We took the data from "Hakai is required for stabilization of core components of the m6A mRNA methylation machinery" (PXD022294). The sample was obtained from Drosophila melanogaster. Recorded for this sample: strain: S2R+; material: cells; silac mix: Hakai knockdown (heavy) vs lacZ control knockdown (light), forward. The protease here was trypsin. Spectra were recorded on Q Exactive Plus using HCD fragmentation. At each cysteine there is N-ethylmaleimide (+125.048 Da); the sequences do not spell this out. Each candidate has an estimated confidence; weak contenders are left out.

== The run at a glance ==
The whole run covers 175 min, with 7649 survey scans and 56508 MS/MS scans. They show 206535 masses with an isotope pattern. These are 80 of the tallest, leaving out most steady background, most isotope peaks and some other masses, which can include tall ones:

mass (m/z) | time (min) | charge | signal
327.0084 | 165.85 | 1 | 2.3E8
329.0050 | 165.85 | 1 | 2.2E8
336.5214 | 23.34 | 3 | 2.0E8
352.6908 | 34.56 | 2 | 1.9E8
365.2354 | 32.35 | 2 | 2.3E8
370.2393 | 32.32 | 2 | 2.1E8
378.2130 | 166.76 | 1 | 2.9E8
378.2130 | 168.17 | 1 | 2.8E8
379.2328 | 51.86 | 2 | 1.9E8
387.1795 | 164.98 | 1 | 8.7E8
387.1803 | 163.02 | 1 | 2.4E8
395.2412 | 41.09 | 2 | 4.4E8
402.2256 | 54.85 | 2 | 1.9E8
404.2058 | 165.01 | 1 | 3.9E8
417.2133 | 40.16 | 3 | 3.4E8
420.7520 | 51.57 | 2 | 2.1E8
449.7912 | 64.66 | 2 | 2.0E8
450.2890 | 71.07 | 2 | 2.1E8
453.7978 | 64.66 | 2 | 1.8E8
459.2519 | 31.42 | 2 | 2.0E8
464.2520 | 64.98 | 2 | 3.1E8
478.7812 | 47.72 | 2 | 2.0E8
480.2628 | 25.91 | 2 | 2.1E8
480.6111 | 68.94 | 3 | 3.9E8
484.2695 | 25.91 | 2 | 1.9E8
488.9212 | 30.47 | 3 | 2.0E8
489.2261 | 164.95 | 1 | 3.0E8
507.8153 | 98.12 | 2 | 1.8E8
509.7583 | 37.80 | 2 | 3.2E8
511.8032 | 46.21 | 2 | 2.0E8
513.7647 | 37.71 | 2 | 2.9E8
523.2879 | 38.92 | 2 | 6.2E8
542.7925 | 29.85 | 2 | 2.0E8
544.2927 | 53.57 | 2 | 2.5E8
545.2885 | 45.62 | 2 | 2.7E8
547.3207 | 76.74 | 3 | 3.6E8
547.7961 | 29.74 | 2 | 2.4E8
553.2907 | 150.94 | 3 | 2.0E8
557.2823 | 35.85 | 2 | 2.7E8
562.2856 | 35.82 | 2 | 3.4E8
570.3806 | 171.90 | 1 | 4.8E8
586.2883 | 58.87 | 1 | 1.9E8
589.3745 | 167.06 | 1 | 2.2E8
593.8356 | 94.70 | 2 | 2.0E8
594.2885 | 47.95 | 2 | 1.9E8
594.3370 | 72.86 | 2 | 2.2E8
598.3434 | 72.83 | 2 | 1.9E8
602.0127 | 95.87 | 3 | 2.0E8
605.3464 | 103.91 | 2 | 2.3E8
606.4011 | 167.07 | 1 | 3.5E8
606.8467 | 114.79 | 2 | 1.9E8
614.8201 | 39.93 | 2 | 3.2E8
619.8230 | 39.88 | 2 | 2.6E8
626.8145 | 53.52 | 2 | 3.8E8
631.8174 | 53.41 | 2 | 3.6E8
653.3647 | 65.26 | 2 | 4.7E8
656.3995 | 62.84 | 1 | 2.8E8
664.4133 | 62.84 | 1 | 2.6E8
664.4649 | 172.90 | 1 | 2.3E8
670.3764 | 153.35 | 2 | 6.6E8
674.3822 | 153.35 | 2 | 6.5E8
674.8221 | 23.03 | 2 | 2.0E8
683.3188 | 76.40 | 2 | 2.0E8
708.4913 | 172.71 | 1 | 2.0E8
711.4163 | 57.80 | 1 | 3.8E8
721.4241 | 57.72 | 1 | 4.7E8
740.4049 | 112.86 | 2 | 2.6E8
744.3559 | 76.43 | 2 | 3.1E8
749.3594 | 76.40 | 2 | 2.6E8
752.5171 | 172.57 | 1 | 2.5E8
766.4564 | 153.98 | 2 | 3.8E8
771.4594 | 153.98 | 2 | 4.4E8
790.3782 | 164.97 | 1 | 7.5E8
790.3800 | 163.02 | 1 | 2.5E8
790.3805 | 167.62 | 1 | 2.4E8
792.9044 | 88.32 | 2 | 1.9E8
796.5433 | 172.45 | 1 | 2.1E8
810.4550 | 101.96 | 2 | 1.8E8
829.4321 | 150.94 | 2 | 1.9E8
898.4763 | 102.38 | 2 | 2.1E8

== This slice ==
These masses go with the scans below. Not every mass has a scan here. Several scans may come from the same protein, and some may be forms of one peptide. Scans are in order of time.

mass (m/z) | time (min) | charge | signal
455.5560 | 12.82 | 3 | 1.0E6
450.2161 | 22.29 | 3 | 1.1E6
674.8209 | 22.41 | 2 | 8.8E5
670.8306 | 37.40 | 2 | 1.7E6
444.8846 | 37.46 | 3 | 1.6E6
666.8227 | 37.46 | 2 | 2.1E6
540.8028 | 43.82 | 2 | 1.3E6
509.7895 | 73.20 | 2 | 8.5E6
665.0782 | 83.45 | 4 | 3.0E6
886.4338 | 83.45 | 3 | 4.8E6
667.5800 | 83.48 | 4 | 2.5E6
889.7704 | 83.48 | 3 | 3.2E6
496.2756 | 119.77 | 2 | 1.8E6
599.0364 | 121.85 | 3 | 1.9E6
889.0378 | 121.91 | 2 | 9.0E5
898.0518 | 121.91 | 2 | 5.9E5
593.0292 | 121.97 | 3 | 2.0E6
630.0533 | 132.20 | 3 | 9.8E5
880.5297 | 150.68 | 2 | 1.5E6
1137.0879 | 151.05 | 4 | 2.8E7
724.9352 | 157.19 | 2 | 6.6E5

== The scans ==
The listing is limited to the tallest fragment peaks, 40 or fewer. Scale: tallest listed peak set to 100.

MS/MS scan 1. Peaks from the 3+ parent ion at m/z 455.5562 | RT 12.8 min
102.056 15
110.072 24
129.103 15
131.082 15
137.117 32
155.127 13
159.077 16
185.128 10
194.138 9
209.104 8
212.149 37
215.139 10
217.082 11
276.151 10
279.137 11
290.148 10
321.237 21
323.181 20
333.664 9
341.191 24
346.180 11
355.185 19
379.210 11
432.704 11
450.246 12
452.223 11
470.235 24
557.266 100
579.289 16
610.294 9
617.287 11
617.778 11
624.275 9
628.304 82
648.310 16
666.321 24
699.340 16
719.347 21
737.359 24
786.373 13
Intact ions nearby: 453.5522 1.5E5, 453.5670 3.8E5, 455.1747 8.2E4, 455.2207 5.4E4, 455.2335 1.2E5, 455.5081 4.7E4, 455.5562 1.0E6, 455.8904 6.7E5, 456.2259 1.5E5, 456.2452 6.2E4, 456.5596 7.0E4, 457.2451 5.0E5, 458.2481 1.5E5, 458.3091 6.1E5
Annotation: y2^2 +NK (131.082), b5 (648.310), b6 +A (719.347), y1-H2O (129.103), y5-H2O (557.266), y5-H2O^2 (279.137), y6-H2O (628.304), y7-H2O (699.340)
Ranked matches: {"[Gln->pyro-Glu]-QYLYPAAADQNK": 0.40}
From: Spondin-1 (fat-spondin, Q7KN04), if the peptide is right

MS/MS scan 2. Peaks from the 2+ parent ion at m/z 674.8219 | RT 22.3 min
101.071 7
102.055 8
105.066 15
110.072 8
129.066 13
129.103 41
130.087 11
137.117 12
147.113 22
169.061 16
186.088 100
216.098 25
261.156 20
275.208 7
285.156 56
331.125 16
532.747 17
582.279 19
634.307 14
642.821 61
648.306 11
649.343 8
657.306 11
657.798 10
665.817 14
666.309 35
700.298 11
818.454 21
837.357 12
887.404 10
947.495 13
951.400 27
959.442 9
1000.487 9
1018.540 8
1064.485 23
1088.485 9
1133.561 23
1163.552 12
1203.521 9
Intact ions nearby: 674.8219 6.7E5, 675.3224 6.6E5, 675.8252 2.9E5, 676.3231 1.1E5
Annotation: y1 +K (147.113), y2 +N (261.156), y5 +YM[Oxidation]E (700.298), y6 +H (837.357), y7 +N (951.400), y8 +L (1064.485), y8^2 (532.747), y9 +V (1163.552), y9^2 (582.279), b2 +GQ (186.088), b3 +V (285.156), b6 +LNH (649.343), b8 +YM[Oxidation] (959.442), b9 +E (1088.485), y1-H2O (129.103), y1-NH3 (130.087), y7-CH4SO (887.404), y8-CH4SO (1000.487), b2-NH3 (169.061), precursor-CH4SO^2 (642.821), precursor-H2O^2 (665.817), precursor-NH3^2 (666.309), imm(Q) (101.071), imm(E) (102.055), imm(H) (110.072)
Ranked matches: {"GQVLNHYM[Oxidation]ENK": 0.99}
From: LD42724p (Pi3K21B, O18683)

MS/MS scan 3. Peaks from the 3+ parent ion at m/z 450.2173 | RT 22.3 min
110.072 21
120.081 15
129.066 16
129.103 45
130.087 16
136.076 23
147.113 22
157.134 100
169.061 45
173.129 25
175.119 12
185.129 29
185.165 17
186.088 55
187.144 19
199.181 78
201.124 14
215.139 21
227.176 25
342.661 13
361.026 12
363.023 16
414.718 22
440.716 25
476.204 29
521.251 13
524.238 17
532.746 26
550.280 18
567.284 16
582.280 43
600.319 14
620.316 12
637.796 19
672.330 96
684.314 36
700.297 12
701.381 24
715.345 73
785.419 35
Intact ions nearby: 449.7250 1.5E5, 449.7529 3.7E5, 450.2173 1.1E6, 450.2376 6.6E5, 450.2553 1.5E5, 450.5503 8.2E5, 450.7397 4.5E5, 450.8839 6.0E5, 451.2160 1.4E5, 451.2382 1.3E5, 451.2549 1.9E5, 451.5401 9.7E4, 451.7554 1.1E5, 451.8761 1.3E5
The same neutral mass as scan 2, in a different charge state and at about the same time. Shared peaks include that scan's b2, y1, y5, y8^2 and y9^2.
Annotation: y1 +K (147.113), y5 (700.297), y7^2 +NH (476.204), y8^2 +L (532.746), y9^2 +V (582.280), b2 +GQ (186.088), y1-H2O (129.103), y1-NH3 (130.087), y8-NH3^2 (524.238), y9-CH4SO^2 (550.280), y10-NH3^2 (637.796), b2-NH3 (169.061), imm(H) (110.072), imm(Y) (136.076)
Ranked matches: {"GQVLNHYM[Oxidation]ENK": 0.99}
From: LD42724p (Pi3K21B, O18683)

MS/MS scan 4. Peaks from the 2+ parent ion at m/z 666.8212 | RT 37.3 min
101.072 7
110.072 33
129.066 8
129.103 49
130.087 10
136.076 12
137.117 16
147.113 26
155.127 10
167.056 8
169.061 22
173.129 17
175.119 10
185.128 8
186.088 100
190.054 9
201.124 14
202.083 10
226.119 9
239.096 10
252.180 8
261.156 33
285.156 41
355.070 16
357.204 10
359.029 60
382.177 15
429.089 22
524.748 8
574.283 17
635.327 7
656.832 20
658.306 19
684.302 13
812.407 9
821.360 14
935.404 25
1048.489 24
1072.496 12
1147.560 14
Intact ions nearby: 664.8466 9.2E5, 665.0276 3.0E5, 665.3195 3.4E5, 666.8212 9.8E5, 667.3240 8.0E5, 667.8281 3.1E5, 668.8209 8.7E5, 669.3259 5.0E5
Relative to scan 2, the neutral mass is about 16.00 Da lighter. The peaks in common include that scan's b2, b3, y1 and y2. Shifted by that mass: scan 2's b9 to 1072.496, y5 to 684.302, y6 to 821.360, y7 to 935.404, y8 to 1048.489.
Annotation: y1 +K (147.113), y2 +N (261.156), y5 +YME (684.302), y6 +H (821.360), y7 +N (935.404), y8 +L (1048.489), y8^2 (524.748), y9 +V (1147.560), y9^2 (574.283), b2 +GQ (186.088), b3 +V (285.156), b7 (812.407), b9 +ME (1072.496), y1-H2O (129.103), y1-NH3 (130.087), b2-NH3 (169.061), precursor-NH3^2 (658.306), imm(Q) (101.072), imm(H) (110.072), imm(Y) (136.076)
Ranked matches: {"GQVLNHYMENK": 0.99}
From: LD42724p (Pi3K21B, O18683)

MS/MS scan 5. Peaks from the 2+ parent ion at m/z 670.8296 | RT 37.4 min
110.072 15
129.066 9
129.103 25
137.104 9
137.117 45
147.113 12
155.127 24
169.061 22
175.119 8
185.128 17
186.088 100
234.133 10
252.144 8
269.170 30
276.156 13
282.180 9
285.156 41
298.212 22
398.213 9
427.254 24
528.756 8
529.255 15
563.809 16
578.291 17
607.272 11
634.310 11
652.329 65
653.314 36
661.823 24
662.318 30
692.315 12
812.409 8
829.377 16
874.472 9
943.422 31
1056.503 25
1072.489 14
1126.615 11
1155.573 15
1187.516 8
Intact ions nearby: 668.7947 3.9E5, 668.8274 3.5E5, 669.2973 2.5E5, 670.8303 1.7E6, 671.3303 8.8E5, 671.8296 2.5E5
Compared with scan 4, this peptide measures about 8.02 Da heavier. Recurring here: scan 4's b2, b3, b7 and b9. Shifted by that mass: scan 4's y1 to 155.127, y2 to 269.170, y5 to 692.315, y6 to 829.377, y7 to 943.422.
Annotation: y1 +K[Label:13C(6)15N(2)] (155.127), y2 +N (269.170), y3 +E (398.213), y4 +M (529.255), y5 +Y (692.315), y6 +H (829.377), y7 +N (943.422), y8 +L (1056.503), y8^2 (528.756), y9 +V (1155.573), y9^2 (578.291), b2 +GQ (186.088), b3 +V (285.156), b7 (812.409), b9 +ME (1072.489), y1-H2O (137.117), y2-NH3 (252.144), b2-NH3 (169.061), precursor-H2O^2 (661.823), precursor-NH3^2 (662.318), imm(H) (110.072)
Ranked matches: {"GQVLNHYMENK[Label:13C(6)15N(2)]": 0.99}
From: LD42724p (Pi3K21B, O18683)

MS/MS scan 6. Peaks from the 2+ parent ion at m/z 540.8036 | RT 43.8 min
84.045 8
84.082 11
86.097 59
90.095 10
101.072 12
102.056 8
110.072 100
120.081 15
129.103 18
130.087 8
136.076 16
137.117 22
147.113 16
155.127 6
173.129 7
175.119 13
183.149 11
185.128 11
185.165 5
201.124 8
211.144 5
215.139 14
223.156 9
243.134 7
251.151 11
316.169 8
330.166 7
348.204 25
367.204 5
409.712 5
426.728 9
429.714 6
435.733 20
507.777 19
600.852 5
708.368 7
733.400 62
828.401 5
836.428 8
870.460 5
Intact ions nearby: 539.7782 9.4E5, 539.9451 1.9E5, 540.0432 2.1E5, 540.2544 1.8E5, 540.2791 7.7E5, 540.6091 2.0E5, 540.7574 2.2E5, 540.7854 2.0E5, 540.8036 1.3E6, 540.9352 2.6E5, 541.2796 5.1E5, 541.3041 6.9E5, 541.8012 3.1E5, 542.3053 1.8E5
Annotation: none made
Ranked matches: unassigned

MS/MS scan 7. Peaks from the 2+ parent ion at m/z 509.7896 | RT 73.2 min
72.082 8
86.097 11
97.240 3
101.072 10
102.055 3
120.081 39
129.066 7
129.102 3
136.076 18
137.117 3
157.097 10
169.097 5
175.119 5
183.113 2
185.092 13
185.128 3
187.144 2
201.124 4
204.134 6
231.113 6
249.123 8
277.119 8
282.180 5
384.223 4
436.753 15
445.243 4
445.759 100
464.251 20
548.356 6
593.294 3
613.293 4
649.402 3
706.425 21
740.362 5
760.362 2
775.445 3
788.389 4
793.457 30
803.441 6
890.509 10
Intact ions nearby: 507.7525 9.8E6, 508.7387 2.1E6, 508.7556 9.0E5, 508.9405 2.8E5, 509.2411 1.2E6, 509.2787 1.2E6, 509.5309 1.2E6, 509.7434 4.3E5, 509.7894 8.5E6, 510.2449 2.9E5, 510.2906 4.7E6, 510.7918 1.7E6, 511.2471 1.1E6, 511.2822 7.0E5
Annotation: y1 +R (175.119), y4 +FLI (548.356), y5 +T (649.402), y6 +G (706.425), y7 +S (793.457), y8 +P (890.509), y8^2 (445.759), b2 +GA (129.066), y7-H2O (775.445), y8-H2O^2 (436.753), a2 (101.072), int(PS-CO) (157.097), int(AP) (169.097), int(PS) (185.092), int(TF-H2O) (231.113), int(TF) (249.123), imm(L/I) (86.097), imm(F) (120.081)
Ranked matches: {"GAPSGTFLIR": 0.99}
From: LD42724p (Pi3K21B, O18683)

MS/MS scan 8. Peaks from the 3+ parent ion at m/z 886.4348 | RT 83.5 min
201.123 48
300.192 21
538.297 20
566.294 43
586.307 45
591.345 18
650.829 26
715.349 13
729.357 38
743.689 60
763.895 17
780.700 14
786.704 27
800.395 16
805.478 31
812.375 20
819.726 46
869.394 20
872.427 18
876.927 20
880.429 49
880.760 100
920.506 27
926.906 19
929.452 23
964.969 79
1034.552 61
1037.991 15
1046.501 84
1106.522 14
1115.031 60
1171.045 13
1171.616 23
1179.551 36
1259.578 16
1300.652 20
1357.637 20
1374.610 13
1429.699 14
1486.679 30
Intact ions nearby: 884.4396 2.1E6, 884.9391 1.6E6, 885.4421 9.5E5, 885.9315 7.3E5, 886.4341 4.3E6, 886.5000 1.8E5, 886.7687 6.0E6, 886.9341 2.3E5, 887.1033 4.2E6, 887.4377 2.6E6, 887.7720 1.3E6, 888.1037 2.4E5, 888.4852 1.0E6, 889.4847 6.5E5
Annotation: y5 (591.345), y7 +TL (805.478), y8 +D (920.506), y9 +N (1034.552), y10 +H (1171.616), y10^2 (586.307), y11 +E (1300.652), y11^2 (650.829), y12 +E (1429.699), y12^2 (715.349), y15^2 +NSL (872.427), y16^2 +N (929.452), y17^2 +A (964.969), y18^2 +Y (1046.501), y19^2 +H (1115.031), y20^2 +E (1179.551), y20^3 (786.704), y21^3 +V (819.726), b2 +SL (201.123), b3 +V (300.192), b5 +EH (566.294), b6 +Y (729.357), b7 +A (800.395), b12 (1357.637), b13 +E (1486.679), b14^2 +H (812.375), b15^2 +N (869.394), b16^2 +D (926.906), y18-NH3^2 (1037.991), y19-NH3^2 (1106.522), y20-NH3^2 (1171.045), a5 (538.297), precursor-H2O^3 (880.429), precursor-NH3^3 (880.760)
Ranked matches: {"SLVEHYANNSLEEHNDTLTTTLR": 0.99}
From: LD42724p (Pi3K21B, O18683)

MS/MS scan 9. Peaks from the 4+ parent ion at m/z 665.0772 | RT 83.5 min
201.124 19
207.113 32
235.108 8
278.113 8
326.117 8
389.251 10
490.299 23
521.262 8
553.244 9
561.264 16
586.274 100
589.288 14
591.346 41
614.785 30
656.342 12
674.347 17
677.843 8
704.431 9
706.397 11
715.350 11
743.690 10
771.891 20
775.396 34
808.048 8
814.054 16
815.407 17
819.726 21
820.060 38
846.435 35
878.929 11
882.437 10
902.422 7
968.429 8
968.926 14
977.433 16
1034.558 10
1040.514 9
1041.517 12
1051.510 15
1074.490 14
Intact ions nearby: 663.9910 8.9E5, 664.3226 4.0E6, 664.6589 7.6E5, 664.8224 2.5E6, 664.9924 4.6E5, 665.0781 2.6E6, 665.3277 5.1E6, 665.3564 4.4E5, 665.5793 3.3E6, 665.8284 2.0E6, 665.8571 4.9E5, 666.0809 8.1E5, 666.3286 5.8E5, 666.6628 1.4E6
Same neutral mass as scan 8, at another charge and at about the same time. Shared peaks include scan 8's b2, y5, y12^2 and y21^3.
Annotation: y3 +TLR (389.251), y4 +T (490.299), y5 +T (591.346), y6 +L (704.431), y12^2 (715.350), y13^2 +L (771.891), y14^2 +S (815.407), y19^3 (743.690), y21^3 +VE (819.726), b2 +SL (201.124), b17^2 (977.433), b17-H2O^2 (968.429), b17-NH3^2 (968.926), y21^3 isotope (820.060)
Ranked matches: {"SLVEHYANNSLEEHNDTLTTTLR": 0.90}
From: LD42724p (Pi3K21B, O18683)

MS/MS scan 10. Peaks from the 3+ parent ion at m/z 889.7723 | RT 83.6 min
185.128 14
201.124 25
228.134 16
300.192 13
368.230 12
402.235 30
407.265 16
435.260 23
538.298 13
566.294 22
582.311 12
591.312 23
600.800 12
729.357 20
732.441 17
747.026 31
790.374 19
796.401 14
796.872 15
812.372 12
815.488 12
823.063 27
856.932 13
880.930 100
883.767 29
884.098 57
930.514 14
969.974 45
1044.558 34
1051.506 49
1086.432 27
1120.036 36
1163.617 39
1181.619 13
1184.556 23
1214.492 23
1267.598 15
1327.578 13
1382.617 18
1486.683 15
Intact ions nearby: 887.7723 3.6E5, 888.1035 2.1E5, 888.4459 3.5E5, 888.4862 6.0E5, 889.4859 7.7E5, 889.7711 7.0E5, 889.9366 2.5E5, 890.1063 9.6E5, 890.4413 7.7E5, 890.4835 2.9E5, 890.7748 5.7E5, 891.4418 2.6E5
Relative to scan 8, the neutral mass is about 10.01 Da heavier. The peaks in common include scan 8's b2, b3, b5, b6, b13 and b14^2. Shifted by that mass, divided by the ion's charge: scan 8's y7 to 815.488, y8 to 930.514, y9 to 1044.558, y10 to 1181.619, y10^2 to 591.312.
Annotation: y1 +R[Label:13C(6)15N(4)] (185.128), y7 (815.488), y8 +D (930.514), y9 +N (1044.558), y10 +H (1181.619), y10^2 (591.312), y17^2 (969.974), y18^2 +Y (1051.506), y19^2 +H (1120.036), y20^2 +E (1184.556), y21^3 +V (823.063), b2 +SL (201.124), b3 +V (300.192), b5 +EH (566.294), b6 +Y (729.357), b13 (1486.683), b14^2 +H (812.372), y10-H2O^2 (582.311), a5 (538.298), precursor-H2O^3 (883.767), precursor-NH3^3 (884.098)
Ranked matches: {"SLVEHYANNSLEEHNDTLTTTLR[Label:13C(6)15N(4)]": 0.90}
From: LD42724p (Pi3K21B, O18683)

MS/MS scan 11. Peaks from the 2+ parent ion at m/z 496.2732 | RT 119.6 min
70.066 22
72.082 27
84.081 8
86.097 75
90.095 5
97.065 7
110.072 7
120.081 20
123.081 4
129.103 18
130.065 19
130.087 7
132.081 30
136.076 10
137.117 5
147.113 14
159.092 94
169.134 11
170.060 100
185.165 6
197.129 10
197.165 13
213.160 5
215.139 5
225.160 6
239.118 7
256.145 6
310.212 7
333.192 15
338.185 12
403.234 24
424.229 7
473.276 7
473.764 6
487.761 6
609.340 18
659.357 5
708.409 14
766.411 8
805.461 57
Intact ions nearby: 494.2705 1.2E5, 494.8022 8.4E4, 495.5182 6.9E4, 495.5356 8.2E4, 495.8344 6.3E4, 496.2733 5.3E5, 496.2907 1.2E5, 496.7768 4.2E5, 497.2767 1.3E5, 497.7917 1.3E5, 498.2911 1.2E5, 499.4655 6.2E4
Annotation: y1 +K (147.113), y2 +W (333.192), y4 +LY (609.340), y5 +V (708.409), y6 +P (805.461), y6^2 (403.234), b5 (659.357), y1-H2O (129.103), y1-NH3 (130.087), a2 (256.145), precursor-NH3^2 (487.761), int(PV-CO) (169.134), int(VL-CO) (185.165), int(PV) (197.129), int(VL) (213.160), int(PVL) (310.212), int(PVLY) (473.276), imm(P) (70.066), imm(V) (72.082), imm(K-NH3) (84.081), imm(L/I) (86.097), imm(Y) (136.076), imm(W) (159.092)
Ranked matches: {"WPVLYWK": 0.99}
From: LD42724p (Pi3K21B, O18683)

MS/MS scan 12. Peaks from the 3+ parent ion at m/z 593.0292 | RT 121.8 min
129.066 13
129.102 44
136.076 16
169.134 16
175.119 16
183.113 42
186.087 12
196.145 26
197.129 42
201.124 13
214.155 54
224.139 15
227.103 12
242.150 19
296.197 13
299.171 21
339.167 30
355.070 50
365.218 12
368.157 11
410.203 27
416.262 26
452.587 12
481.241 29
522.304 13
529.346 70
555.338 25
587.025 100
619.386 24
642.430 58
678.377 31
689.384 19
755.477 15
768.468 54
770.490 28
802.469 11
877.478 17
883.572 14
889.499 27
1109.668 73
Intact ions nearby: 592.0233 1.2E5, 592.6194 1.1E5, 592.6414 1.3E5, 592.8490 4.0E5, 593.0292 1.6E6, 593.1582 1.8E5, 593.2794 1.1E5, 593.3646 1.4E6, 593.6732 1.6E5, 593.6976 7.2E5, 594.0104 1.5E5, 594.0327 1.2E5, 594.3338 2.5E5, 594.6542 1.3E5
Annotation: y1 +R (175.119), y3 +QL (416.262), y4 +L (529.346), y5 +I (642.430), y6 +Q (770.490), y7 +L (883.572), y9 +PE (1109.668), y9^2 (555.338), y10^2 +K (619.386), y13^2 +NAL (768.468), b2 +QI (242.150), b2-H2O (224.139), b3-NH3 (339.167), b4-NH3 (410.203), b5-H2O (522.304), b8-NH3 (877.478), a2 (214.155), precursor-H2O^3 (587.025), int(NA) (186.087), int(PE) (227.103), int(INA) (299.171)
Ranked matches: {"QINALKPELQILQLR": 0.99}
From: LD42724p (Pi3K21B, O18683)

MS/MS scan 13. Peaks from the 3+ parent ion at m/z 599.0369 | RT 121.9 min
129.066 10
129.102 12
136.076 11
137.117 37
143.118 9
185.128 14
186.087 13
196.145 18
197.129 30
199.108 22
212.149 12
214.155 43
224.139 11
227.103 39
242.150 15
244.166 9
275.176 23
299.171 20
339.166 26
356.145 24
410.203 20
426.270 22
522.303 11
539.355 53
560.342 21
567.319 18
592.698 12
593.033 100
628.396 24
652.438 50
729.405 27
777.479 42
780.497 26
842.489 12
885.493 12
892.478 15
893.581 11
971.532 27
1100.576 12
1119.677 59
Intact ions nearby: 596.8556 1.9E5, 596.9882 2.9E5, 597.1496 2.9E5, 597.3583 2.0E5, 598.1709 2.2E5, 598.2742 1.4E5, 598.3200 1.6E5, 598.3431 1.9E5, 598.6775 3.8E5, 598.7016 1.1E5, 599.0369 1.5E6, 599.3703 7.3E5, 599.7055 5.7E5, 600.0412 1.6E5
Against scan 12, the neutral mass is about 18.02 Da heavier. The peaks in common include that scan's b2. Moved by the same mass, divided by the ion's charge: scan 12's y10^2 to 628.396, y13^2 to 777.479.
Annotation: y1 +R[Label:13C(6)15N(4)] (185.128), y3 +QL (426.270), y4 +L (539.355), y5 +I (652.438), y6 +Q (780.497), y7 +L (893.581), y9 +PE (1119.677), y9^2 (560.342), y10^2 +K[Label:13C(6)15N(2)] (628.396), y13^2 +NAL (777.479), b2 +QI (242.150), b2-H2O (224.139), b3-NH3 (339.166), b4-NH3 (410.203), b5-H2O (522.303), b8-NH3 (885.493), a2 (214.155), precursor-H2O^3 (593.033), int(NA) (186.087), int(PE-CO) (199.108), int(PE) (227.103), int(INA) (299.171)
Ranked matches: {"QINALK[Label:13C(6)15N(2)]PELQILQLR[Label:13C(6)15N(4)]": 0.99}
From: LD42724p (Pi3K21B, O18683)

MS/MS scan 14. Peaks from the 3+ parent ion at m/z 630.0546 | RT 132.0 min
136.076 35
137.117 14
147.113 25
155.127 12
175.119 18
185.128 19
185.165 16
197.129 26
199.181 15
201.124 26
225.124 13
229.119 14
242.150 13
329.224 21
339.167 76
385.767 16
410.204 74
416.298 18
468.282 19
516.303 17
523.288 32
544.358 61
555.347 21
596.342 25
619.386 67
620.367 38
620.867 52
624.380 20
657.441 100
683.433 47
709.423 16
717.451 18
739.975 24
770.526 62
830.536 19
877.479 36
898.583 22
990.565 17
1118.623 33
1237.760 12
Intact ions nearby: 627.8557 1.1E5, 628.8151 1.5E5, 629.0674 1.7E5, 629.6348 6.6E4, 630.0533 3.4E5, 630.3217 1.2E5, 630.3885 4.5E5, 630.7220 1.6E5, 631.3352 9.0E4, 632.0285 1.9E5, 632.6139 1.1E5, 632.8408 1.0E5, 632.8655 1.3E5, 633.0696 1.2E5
Annotation: y1 +K (147.113), y3 +LR (416.298), y4 +Q (544.358), y5 +L (657.441), y5^2 (329.224), y6 +I (770.526), y6^2 (385.767), y7 +Q (898.583), y10 +PEL (1237.760), y10^2 (619.386), y11^2 +K (683.433), y12^2 +L (739.975), y14^3 +NA (555.347), b2 +[Gln->pyro-Glu]-QI (225.124), b3 +N (339.167), b4 +A (410.204), b5 +L (523.288), b8 +KPE (877.479), b9 +L (990.565), b10 +Q (1118.623), a2 (197.129), precursor-NH3^3 (624.380), int(AL) (185.128), int(LQ) (242.150), int(LKPE) (468.282)
Ranked matches: {"[Gln->pyro-Glu]-QINALKPELQILQLRK": 0.99}
From: LD42724p (Pi3K21B, O18683)

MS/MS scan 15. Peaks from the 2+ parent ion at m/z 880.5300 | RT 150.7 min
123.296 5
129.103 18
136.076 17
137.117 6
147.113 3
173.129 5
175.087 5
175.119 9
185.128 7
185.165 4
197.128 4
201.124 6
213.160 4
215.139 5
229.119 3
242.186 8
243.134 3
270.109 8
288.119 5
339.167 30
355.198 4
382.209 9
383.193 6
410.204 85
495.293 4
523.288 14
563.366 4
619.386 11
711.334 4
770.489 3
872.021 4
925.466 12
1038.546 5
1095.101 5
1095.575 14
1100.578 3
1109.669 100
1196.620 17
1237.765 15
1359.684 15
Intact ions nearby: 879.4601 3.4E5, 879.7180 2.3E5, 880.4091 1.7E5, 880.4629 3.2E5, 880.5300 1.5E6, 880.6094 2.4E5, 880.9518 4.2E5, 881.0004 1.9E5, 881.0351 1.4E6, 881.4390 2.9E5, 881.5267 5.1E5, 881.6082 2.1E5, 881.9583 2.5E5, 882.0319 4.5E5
Against scan 12, the neutral mass is about 17.02 Da lighter. Recurring here: that scan's y1, y6, y9 and y10^2.
Annotation: y1 +R (175.119), y6 (770.489), y9 +PEL (1109.669), y10 +K (1237.765), y10^2 (619.386), b3 +[Gln->pyro-Glu]-QIN (339.167), b4 +A (410.204), b5 +L (523.288), a2 (197.128), a4 (382.209), a5 (495.293), precursor-NH3^2 (872.021), int(AL) (185.128), int(EL-CO) (215.139), int(LK) (242.186), int(EL) (243.134), int(KPE) (355.198)
Ranked matches: {"[Gln->pyro-Glu]-QINALKPELQILQLR": 0.90}
From: LD42724p (Pi3K21B, O18683)

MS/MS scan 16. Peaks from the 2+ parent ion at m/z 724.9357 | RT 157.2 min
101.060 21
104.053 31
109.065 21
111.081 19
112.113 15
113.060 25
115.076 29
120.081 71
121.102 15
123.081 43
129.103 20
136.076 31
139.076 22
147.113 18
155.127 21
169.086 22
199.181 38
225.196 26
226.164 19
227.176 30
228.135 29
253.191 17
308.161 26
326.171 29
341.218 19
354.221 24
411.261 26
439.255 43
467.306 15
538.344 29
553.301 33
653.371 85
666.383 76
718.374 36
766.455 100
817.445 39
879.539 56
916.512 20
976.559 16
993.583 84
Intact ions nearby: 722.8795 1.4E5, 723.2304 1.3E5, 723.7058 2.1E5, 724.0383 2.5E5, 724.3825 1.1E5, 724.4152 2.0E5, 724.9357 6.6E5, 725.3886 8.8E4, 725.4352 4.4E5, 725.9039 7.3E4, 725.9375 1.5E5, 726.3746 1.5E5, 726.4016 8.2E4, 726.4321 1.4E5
Annotation: y1 +K[Label:13C(6)15N(2)] (155.127), y2 +A (226.164), y3 +Q (354.221), y4 +L (467.306), y5 +A (538.344), y6 +D (653.371), y7 +L (766.455), y8 +L (879.539), y9 +N (993.583), y9-NH3 (976.559), b3-NH3 (326.171), b4-NH3 (439.255), b5-NH3 (553.301), b6-NH3 (666.383), int(LL-CO) (199.181), int(LL) (227.176), int(LN) (228.135), int(LLN) (341.218)
Ranked matches: {"QTLLNLLDALQAK[Label:13C(6)15N(2)]": 0.99}
From: LD42724p (Pi3K21B, O18683)

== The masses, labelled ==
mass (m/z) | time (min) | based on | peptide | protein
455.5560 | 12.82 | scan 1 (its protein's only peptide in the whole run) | [Gln->pyro-Glu]-QYLYPAAADQNK (only a guess) | fat-spondin, if the peptide is right (rests on one peptide)
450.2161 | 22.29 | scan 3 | GQVLNHYM[Oxidation]ENK | Pi3K21B
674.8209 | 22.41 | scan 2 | GQVLNHYM[Oxidation]ENK | Pi3K21B
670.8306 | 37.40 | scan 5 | GQVLNHYMENK[Label:13C(6)15N(2)] | Pi3K21B
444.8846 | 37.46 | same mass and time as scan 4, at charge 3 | GQVLNHYMENK | Pi3K21B
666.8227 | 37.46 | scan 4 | GQVLNHYMENK | Pi3K21B
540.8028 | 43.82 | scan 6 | unlabelled | -
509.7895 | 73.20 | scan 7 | GAPSGTFLIR | Pi3K21B
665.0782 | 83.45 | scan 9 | SLVEHYANNSLEEHNDTLTTTLR | Pi3K21B
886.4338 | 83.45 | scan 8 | SLVEHYANNSLEEHNDTLTTTLR | Pi3K21B
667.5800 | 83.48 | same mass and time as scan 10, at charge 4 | SLVEHYANNSLEEHNDTLTTTLR[Label:13C(6)15N(4)] | Pi3K21B
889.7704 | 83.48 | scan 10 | SLVEHYANNSLEEHNDTLTTTLR[Label:13C(6)15N(4)] | Pi3K21B
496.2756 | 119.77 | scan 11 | WPVLYWK | Pi3K21B
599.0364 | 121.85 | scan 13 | QINALK[Label:13C(6)15N(2)]PELQILQLR[Label:13C(6)15N(4)] | Pi3K21B
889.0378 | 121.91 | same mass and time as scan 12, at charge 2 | QINALKPELQILQLR | Pi3K21B
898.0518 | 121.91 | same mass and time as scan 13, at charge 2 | QINALK[Label:13C(6)15N(2)]PELQILQLR[Label:13C(6)15N(4)] | Pi3K21B
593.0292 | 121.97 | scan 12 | QINALKPELQILQLR | Pi3K21B
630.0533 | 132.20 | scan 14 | [Gln->pyro-Glu]-QINALKPELQILQLRK | Pi3K21B
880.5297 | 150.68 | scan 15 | [Gln->pyro-Glu]-QINALKPELQILQLR | Pi3K21B
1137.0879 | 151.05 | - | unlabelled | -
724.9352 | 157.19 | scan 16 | QTLLNLLDALQAK[Label:13C(6)15N(2)] | Pi3K21B

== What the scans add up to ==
- Scans 2, 3, 4, 5, 7, 8, 9, 10, 11, 12, 13, 14, 15 and 16: 7 peptides of LD42724p (Pi3K21B, O18683). These scans cover residues 243-266, 276-291, 353-362 and 405-434 of its 506 residues.